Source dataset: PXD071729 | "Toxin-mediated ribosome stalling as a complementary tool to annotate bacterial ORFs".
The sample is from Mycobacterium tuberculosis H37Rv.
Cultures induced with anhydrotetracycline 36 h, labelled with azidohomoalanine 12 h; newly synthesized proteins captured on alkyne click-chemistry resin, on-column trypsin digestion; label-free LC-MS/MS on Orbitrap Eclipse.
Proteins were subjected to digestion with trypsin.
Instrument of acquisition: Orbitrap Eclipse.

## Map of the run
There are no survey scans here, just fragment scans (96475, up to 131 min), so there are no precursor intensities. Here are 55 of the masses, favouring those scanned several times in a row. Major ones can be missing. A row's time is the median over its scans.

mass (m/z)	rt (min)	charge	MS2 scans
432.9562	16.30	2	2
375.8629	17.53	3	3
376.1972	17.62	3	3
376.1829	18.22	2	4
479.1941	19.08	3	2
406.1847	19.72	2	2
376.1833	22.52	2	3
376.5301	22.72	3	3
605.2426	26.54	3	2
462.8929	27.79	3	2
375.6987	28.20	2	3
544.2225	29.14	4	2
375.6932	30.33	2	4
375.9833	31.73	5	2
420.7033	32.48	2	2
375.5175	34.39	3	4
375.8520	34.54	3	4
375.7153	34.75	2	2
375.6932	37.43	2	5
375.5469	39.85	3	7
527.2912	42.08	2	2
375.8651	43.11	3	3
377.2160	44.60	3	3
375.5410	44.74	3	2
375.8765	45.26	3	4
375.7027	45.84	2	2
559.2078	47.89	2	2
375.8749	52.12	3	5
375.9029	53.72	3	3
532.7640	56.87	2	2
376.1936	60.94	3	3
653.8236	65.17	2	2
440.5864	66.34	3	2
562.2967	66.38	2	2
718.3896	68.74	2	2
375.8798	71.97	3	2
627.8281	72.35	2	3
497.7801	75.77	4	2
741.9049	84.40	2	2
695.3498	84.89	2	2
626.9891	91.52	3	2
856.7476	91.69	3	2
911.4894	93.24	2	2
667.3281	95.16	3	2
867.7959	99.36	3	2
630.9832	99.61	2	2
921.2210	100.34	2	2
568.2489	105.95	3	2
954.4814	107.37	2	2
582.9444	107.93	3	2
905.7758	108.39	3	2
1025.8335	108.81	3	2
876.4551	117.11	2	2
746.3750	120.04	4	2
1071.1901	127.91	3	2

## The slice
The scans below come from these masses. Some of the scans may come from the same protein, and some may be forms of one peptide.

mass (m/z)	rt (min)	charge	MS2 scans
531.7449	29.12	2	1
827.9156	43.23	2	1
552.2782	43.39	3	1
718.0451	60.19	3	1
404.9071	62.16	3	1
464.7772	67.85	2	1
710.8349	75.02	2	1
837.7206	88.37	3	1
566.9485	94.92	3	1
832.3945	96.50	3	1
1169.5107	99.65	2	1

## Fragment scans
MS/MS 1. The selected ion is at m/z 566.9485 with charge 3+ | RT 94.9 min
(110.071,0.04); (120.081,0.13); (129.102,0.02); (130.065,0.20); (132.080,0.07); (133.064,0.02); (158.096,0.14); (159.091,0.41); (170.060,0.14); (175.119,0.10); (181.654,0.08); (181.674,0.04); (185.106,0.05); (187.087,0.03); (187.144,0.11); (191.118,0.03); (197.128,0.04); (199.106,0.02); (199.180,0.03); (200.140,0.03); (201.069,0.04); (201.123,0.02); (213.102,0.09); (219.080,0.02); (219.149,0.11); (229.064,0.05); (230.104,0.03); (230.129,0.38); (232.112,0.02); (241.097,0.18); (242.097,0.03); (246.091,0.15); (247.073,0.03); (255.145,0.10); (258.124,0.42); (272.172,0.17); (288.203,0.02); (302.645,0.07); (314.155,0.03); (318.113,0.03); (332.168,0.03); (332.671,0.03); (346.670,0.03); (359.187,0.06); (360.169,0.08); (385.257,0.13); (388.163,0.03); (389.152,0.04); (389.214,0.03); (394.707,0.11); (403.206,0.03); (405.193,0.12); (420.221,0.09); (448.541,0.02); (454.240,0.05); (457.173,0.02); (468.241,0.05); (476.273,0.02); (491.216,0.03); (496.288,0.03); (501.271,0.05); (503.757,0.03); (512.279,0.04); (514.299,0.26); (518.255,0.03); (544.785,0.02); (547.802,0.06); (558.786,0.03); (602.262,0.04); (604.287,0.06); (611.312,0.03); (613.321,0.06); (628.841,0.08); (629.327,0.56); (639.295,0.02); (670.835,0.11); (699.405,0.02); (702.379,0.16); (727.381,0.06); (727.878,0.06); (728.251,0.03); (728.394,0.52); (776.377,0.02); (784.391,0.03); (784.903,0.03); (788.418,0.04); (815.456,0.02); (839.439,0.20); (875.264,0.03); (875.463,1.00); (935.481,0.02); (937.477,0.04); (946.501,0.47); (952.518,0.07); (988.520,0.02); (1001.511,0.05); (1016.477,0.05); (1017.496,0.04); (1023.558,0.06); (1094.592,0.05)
Call: MNIDMAALHAIEVDR (0.99)
Source protein: Transcription termination/antitermination protein NusA (nusA, P9WIV3)
Explained peaks: imm. H (110.071) | y1 (175.119) | b2-17 (229.064) | b2 (246.091) | y3 (389.214) | y7^2 (420.221) | b4-17 (457.173) | y9^2 (512.279) | y4 (518.255) | y10^2 (547.802) | y11^2 (613.321) | y12^2 (670.835) | y6 (702.379) | y13^2 (727.381) | y13^2 M+1 (727.878) | y14^2 (784.391) | y7 (839.439) | y8 (952.518) | y9 (1023.558) | y10 (1094.592)
Probable second peptide in the scan: WAFVDEIPR, charge 2, m/z 566.79; its peaks: b2 (258.124) | y2 (272.172) | y3 (385.257) | b3 (405.193) | y4 (514.299) | y5 (629.327) | y6 (728.394) | y7 (875.463) | y8 (946.501)

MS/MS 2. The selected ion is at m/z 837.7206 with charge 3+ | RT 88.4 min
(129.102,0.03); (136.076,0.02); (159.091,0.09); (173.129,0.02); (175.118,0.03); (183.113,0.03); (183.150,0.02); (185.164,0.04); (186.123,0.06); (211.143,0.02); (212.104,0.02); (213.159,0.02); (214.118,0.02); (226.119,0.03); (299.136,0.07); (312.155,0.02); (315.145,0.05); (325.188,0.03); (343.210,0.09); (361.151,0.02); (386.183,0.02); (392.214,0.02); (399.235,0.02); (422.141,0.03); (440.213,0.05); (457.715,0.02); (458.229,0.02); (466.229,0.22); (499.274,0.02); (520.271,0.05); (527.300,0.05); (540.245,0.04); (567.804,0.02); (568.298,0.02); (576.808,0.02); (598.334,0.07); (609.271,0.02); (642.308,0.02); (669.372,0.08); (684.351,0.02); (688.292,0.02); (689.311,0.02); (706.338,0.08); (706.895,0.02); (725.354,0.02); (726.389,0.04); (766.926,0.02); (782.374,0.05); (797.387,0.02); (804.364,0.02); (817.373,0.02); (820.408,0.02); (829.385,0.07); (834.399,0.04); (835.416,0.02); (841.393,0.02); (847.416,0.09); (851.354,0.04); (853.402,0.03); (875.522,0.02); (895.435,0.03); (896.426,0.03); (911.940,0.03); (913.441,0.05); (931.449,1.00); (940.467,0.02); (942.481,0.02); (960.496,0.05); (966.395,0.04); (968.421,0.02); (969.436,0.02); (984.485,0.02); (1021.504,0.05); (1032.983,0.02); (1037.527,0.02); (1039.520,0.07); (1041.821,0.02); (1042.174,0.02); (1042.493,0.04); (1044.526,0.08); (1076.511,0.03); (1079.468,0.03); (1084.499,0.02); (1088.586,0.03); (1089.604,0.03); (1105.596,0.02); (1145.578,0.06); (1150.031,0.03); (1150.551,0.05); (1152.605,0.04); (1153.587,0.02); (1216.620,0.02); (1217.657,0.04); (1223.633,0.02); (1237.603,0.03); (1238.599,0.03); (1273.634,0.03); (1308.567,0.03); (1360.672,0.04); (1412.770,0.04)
Call: NVM(+15.99)SELSGEKIDIIDYDDDPAR (0.90)
Source protein: Transcription termination/antitermination protein NusA (nusA, P9WIV3)
Explained peaks: imm. Y (136.076) | y1 (175.118) | a2 (186.123) | b2 (214.118) | y3 (343.210) | b3 (361.151) | y4 (458.229) | y9^2 (540.245) | y6 (688.292) | y7 (851.354) | y8 (966.395) | y9 (1079.468)
Probable second peptide in the scan: VLWQAAGPDTISGATIPQGEQSTGK, charge 3, m/z 838.09; its peaks: b2 (213.159) | y4 (392.214) | y5 (520.271) | b4 (527.300) | b5 (598.334) | b6 (669.372) | y7 (706.338) | y8 (834.399) | y9 (931.449) | b10 (1039.520) | y11 (1145.578) | b11 (1152.605) | y12 (1216.620) | y13 (1273.634) | y14 (1360.672)

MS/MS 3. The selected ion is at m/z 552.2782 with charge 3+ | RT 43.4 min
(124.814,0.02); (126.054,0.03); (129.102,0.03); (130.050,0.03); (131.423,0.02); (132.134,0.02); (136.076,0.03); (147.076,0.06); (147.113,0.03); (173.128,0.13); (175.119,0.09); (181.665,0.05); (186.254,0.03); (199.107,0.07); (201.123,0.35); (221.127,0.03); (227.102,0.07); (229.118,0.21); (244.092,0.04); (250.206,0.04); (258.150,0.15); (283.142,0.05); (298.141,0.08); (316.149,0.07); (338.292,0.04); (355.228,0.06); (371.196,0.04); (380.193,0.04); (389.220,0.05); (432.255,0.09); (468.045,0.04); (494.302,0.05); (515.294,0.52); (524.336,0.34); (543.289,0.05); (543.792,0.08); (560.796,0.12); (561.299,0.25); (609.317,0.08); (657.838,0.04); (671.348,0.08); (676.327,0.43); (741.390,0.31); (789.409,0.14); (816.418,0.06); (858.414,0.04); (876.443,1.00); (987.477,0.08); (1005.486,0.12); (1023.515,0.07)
Call: GDAPPPPPGQPEPGVSR (0.99)
Source protein: Transcription termination/antitermination protein NusA (nusA, P9WIV3)
Explained peaks: y1 (175.119) | b3 (244.092) | y5^2 (258.150) | PGQ internal (283.142) | y7^2 (371.196) | PPGQ internal (380.193) | PPPP internal (389.220) | y5 (515.294) | PPPPPG internal (543.289) | y11^2 (560.796) | y12^2 (609.317) | y13^2 (657.838) | y7 (741.390) | y10 (1023.515)
Probable second peptide in the scan: VESIDESVAR, charge 2, m/z 552.78; its peaks: b2 (229.118) | b3 (316.149) | y4 (432.255) | y5 (561.299) | y6 (676.327) | y7 (789.409) | y8 (876.443) | y9 (1005.486)

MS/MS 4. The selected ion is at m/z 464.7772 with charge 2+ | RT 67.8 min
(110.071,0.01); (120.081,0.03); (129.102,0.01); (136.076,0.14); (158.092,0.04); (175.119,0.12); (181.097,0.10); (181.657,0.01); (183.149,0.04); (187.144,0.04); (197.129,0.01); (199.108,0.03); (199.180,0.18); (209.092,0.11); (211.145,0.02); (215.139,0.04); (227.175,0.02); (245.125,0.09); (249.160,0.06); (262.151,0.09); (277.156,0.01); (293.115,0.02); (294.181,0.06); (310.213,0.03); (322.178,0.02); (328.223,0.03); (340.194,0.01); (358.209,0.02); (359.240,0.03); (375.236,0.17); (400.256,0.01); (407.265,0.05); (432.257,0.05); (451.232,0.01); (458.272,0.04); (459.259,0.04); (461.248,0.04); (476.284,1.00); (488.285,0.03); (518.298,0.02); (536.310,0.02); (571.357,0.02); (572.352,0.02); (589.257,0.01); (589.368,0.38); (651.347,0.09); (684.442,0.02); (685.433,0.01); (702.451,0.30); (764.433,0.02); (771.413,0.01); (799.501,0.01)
Call: EPLITLSR (0.99)
Source protein: Transcription termination/antitermination protein NusA (nusA, P9WIV3)
Explained peaks: y1-17 (158.092) | y1 (175.119) | PL-28 internal (183.149) | IT-28 internal (187.144) | IT-18 internal (197.129) | a2 (199.108) | LI-28 internal (199.180) | b2-18 (209.092) | PL internal (211.145) | IT internal (215.139) | LI internal (227.175) | y2-17 (245.125) | y2 (262.151) | LIT-18 internal (310.213) | b3-18 (322.178) | LIT internal (328.223) | y3-17 (358.209) | y3 (375.236) | y7^2 (400.256) | y4-18 (458.272) | y4-17 (459.259) | y4 (476.284) | b5-18 (536.310) | y5-18 (571.357) | y5 (589.368) | y6-18 (684.442) | y6 (702.451) | y7 (799.501)
Probable second peptide in the scan: YLYEIAR, charge 2, m/z 464.25; its peaks: b2 (277.156) | y3 (359.240) | y4 (488.285) | y5 (651.347) | y6 (764.433)

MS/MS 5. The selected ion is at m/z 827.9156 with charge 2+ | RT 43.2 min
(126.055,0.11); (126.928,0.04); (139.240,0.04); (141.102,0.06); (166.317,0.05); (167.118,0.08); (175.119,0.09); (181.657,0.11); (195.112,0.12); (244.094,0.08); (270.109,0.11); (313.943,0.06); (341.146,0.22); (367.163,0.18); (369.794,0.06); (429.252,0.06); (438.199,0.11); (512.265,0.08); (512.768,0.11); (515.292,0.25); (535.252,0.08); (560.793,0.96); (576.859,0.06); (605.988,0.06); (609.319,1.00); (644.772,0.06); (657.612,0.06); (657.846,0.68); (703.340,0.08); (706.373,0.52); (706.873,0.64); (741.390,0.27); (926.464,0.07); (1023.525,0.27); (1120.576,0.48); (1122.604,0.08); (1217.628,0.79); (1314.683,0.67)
The same neutral mass as scan 3, in a different charge state and at about the same time. Recurring here: scan 3's b3, y1, y5, y7, y10, y11^2, y12^2 and y13^2.
Call: GDAPPPPPGQPEPGVSR (0.99)
Source protein: Transcription termination/antitermination protein NusA (nusA, P9WIV3)
Explained peaks: PP-28 internal (167.118) | y1 (175.119) | PP internal (195.112) | b3 (244.094) | b4 (341.146) | b5 (438.199) | y10^2 (512.265) | y5 (515.292) | b6 (535.252) | y11^2 (560.793) | y12^2 (609.319) | y13^2 (657.846) | y14^2 (706.373) | y14^2 M+1 (706.873) | y7 (741.390) | y9 (926.464) | y10 (1023.525) | y11 (1120.576) | y12 (1217.628) | y13 (1314.683)

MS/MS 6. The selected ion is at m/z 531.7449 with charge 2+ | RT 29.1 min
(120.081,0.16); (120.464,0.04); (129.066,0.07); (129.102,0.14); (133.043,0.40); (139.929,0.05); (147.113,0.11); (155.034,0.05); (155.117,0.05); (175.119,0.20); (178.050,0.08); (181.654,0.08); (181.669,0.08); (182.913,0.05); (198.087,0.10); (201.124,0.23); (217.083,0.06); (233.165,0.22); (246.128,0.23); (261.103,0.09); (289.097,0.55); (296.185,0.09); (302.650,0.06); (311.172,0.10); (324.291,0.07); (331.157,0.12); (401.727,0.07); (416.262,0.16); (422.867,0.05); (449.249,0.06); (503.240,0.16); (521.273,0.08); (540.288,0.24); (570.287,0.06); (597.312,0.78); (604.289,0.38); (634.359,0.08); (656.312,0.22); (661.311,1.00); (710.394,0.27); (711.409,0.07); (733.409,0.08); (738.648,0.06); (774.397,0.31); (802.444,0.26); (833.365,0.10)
Call: GAC(+57.02)IGPM(+15.99)GQR (0.99)
Source protein: Transcription termination/antitermination protein NusA (nusA, P9WIV3)
Explained peaks: b2 (129.066) | imm. C(cam) (133.043) | y1 (175.119) | a3 (261.103) | b3 (289.097) | y5^2 (302.650) | y6^2 (331.157) | y9^2 (503.240) | y5-64 (540.288) | y6-64 (597.312) | y5 (604.289) | y6 (661.311) | y7-64 (710.394) | y7 (774.397)

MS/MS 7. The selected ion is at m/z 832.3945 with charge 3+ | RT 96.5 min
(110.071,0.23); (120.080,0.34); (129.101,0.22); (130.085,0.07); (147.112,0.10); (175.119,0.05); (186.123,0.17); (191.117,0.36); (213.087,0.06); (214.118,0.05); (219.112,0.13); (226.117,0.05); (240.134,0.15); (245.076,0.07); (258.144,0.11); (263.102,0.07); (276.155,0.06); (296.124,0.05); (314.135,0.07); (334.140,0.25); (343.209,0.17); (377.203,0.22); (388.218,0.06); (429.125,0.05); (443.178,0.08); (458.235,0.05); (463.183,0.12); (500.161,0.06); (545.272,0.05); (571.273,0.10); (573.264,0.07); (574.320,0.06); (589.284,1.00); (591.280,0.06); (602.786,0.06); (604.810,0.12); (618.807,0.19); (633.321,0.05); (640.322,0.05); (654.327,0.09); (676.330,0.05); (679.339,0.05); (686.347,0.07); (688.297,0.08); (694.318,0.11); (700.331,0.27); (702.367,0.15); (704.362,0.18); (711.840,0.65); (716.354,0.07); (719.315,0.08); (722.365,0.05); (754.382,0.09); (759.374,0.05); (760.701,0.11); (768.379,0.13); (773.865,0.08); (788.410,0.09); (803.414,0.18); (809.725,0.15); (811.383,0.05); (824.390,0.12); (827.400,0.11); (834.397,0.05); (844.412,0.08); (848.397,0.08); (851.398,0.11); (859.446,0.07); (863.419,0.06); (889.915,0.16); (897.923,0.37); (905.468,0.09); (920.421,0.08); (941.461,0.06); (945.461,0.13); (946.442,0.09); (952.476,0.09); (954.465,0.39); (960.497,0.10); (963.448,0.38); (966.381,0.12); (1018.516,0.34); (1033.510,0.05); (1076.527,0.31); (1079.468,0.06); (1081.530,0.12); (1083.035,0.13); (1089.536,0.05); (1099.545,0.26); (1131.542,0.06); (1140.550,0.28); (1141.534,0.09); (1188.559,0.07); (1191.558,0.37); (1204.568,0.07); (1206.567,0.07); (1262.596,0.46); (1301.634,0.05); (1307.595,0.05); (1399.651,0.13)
Compared with scan 2, the neutral mass is about 15.98 Da lighter. The peaks in common include scan 2's b2, y1, y3, y4, y6, y8 and y9.
Call: NVMSELSGEKIDIIDYDDDPAR (0.90)
Source protein: Transcription termination/antitermination protein NusA (nusA, P9WIV3)
Explained peaks: y1 (175.119) | a2 (186.123) | b2 (214.118) | y3 (343.209) | y4 (458.235) | y5 (573.264) | y6 (688.297) | b13-17^2 (700.331) | y8 (966.381) | y9 (1079.468) | y20^2 (1141.534) | y11 (1307.595)

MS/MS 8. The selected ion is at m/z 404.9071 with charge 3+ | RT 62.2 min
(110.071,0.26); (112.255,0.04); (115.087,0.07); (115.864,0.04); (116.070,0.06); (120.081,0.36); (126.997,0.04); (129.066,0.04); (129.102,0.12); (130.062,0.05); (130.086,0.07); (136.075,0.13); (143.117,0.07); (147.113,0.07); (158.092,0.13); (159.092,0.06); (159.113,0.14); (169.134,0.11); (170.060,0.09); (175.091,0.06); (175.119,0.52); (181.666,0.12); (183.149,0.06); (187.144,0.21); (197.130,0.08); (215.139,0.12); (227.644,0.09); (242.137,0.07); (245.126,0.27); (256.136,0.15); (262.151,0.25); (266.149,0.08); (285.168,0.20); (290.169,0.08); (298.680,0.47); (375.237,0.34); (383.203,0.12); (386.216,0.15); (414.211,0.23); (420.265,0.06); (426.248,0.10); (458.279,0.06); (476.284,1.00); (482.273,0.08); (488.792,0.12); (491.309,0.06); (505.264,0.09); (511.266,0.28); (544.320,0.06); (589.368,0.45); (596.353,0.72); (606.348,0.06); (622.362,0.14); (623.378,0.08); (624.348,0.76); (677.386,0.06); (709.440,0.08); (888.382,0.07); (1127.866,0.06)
Against scan 4, this peptide measures about 284.16 Da heavier. Shared peaks include that scan's y1, y2, y3, y4 and y5.
Call: GAREPLITLSR (0.99)
Source protein: Transcription termination/antitermination protein NusA (nusA, P9WIV3)
Explained peaks: b2 (129.066) | y1-17 (158.092) | y1 (175.119) | IT-28 internal (187.144) | IT-18 internal (197.130) | IT internal (215.139) | y2-17 (245.126) | b5^2 (256.136) | y2 (262.151) | b3 (285.168) | y3 (375.237) | REP internal (383.203) | a4 (386.216) | b4 (414.211) | y4 (476.284) | b5 (511.266) | y5 (589.368) | a6 (596.353) | b6 (624.348)

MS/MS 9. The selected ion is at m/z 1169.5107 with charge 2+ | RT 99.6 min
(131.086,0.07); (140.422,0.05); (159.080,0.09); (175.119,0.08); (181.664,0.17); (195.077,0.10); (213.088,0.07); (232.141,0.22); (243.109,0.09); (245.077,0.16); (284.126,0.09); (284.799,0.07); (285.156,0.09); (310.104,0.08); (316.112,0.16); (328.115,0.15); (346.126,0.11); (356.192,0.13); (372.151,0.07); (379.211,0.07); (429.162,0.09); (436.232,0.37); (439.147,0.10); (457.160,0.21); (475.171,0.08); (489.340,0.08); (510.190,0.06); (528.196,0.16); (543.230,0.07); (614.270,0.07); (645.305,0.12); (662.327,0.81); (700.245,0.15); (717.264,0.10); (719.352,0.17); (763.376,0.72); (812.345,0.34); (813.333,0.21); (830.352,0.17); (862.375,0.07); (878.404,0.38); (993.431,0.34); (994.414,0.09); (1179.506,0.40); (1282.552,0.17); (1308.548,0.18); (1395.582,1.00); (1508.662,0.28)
Call: ETDEAGNLISEWDDTPEGFGR (0.99)
Source protein: Transcription termination/antitermination protein NusA (nusA, P9WIV3)
Explained peaks: y1 (175.119) | b2-18 (213.088) | y2 (232.141) | AGN internal (243.109) | DE internal (245.077) | PEG internal (284.126) | GNL internal (285.156) | DEA internal (316.112) | b3-18 (328.115) | b3 (346.126) | AGNL internal (356.192) | EAGN internal (372.151) | y3 (379.211) | DDTP internal (429.162) | y4 (436.232) | b4-18 (457.160) | b4 (475.171) | b5-18 (528.196) | y6-17 (645.305) | y6 (662.327) | b7-17 (700.245) | b7 (717.264) | y7 (763.376) | b8-18 (812.345) | b8-17 (813.333) | b8 (830.352) | y8 (878.404) | y9 (993.431) | y10 (1179.506) | y11 (1308.548) | y12 (1395.582) | y13 (1508.662)

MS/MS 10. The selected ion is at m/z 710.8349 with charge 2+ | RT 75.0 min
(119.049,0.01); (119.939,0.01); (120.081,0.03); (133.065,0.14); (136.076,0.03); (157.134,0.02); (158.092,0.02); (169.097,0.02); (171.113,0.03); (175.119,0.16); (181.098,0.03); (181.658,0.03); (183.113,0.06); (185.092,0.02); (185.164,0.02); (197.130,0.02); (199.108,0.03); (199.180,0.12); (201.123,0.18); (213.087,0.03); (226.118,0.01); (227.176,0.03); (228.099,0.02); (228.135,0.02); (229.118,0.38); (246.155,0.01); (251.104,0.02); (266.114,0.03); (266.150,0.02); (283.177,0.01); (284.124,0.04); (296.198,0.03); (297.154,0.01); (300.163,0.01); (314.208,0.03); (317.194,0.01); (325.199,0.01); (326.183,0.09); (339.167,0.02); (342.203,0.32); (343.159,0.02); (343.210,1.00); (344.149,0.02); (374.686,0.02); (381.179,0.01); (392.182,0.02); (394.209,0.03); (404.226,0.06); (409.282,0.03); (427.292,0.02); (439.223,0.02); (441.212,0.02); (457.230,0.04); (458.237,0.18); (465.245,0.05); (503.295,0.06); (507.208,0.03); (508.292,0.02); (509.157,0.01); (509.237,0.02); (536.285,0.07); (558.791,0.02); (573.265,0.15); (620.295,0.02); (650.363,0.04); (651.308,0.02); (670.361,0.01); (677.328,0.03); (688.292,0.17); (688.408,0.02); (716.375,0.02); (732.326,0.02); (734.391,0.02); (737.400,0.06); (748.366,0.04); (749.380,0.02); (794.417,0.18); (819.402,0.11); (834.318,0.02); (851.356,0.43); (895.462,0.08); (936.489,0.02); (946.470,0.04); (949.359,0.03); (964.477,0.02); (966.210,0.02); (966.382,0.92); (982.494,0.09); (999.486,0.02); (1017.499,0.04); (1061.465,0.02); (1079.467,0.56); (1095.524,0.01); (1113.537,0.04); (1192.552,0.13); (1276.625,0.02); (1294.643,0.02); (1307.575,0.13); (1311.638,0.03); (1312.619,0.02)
Relative to scan 7, this peptide measures about 1074.51 Da lighter. Shared peaks include scan 7's y1, y3, y4, y5, y6, y8, y9 and y11.
Call: IDIIDYDDDPAR (0.99)
Source protein: Transcription termination/antitermination protein NusA (nusA, P9WIV3)
Explained peaks: imm. Y (136.076) | y1-17 (158.092) | PA internal (169.097) | y1 (175.119) | DP-28 internal (185.092) | II-28 internal (199.180) | a2 (201.123) | DP internal (213.087) | II internal (227.176) | b2 (229.118) | y2 (246.155) | DPA internal (284.124) | a3 (314.208) | y3-18 (325.199) | y3-17 (326.183) | b3 (342.203) | y3 (343.210) | IDY internal (392.182) | y4-17 (441.212) | DIID internal (457.230) | y4 (458.237) | IDYD internal (507.208) | y5 (573.265) | y6 (688.292) | y7 (851.356) | y8-17 (949.359) | y8 (966.382) | y9-18 (1061.465) | y9 (1079.467) | y10 (1192.552) | y11 (1307.575)

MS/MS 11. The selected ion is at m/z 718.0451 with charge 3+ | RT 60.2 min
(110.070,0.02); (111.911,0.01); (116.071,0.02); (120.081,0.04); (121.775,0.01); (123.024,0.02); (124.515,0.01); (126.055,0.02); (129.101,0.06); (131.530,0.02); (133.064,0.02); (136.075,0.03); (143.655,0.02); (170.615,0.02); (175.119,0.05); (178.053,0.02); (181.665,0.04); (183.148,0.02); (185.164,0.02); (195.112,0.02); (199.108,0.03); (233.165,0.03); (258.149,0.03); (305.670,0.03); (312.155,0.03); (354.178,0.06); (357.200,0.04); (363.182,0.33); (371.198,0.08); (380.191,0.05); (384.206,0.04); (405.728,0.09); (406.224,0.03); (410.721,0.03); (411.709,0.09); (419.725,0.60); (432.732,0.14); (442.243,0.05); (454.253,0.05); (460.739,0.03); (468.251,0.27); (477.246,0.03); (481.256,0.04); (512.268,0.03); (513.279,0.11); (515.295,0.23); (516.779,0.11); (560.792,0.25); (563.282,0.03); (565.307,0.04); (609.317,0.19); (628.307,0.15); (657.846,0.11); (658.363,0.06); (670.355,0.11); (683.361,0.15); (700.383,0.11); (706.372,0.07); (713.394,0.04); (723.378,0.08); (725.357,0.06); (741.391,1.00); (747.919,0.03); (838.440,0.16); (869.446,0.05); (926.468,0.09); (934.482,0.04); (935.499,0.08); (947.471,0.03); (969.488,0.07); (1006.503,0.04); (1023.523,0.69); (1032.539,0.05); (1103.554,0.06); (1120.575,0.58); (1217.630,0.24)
Relative to scan 5, the neutral mass is about 497.30 Da heavier. Shared peaks include that scan's y9, y10, y10^2, y11, y11^2, y12, y12^2 and y13^2. Shifted by that mass: scan 5's b3 to 741.391 (b7 here), b4 to 838.440 (b8 here), b5 to 935.499 (b9 here), b6 to 1032.539 (b10 here).
Call: IDIRGDAPPPPPGQPEPGVSR (0.99)
Source protein: Transcription termination/antitermination protein NusA (nusA, P9WIV3)
Explained peaks: y1 (175.119) | PP internal (195.112) | y5^2 (258.149) | b7^2 (371.198) | PPGQ internal (380.191) | b8-18^2 (410.721) | b8^2 (419.725) | DIRG internal (442.243) | b9^2 (468.251) | PPPGQ internal (477.246) | y10^2 (512.268) | y5 (515.295) | b10^2 (516.779) | y11^2 (560.792) | b11^2 (565.307) | y12^2 (609.317) | y13^2 (657.846) | b6 (670.355) | b14^2 (706.372) | a7 (713.394) | b7-18 (723.378) | b7 (741.391) | b8 (838.440) | y8 (869.446) | y9 (926.468) | b9 (935.499) | y10-17 (1006.503) | y10 (1023.523) | b10 (1032.539) | y11-17 (1103.554) | y11 (1120.575) | y12 (1217.630)

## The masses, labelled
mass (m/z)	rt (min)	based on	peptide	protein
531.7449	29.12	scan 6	GAC(+57.02)IGPM(+15.99)GQR	nusA
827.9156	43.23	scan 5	GDAPPPPPGQPEPGVSR	nusA
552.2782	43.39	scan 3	GDAPPPPPGQPEPGVSR	nusA
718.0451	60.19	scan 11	IDIRGDAPPPPPGQPEPGVSR	nusA
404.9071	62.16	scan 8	GAREPLITLSR	nusA
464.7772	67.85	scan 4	EPLITLSR	nusA
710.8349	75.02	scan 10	IDIIDYDDDPAR	nusA
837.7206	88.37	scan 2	NVM(+15.99)SELSGEKIDIIDYDDDPAR	nusA
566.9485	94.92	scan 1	MNIDMAALHAIEVDR	nusA
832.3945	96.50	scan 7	NVMSELSGEKIDIIDYDDDPAR	nusA
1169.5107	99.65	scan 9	ETDEAGNLISEWDDTPEGFGR	nusA

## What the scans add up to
- Scans 1, 2, 3, 4, 5, 6, 7, 8, 9, 10 and 11: 9 peptides of Transcription termination/antitermination protein NusA (nusA, P9WIV3). These scans cover residues 1-15, 61-81, 173-183, 233-242, 245-266 and 321-341 of its 347 residues.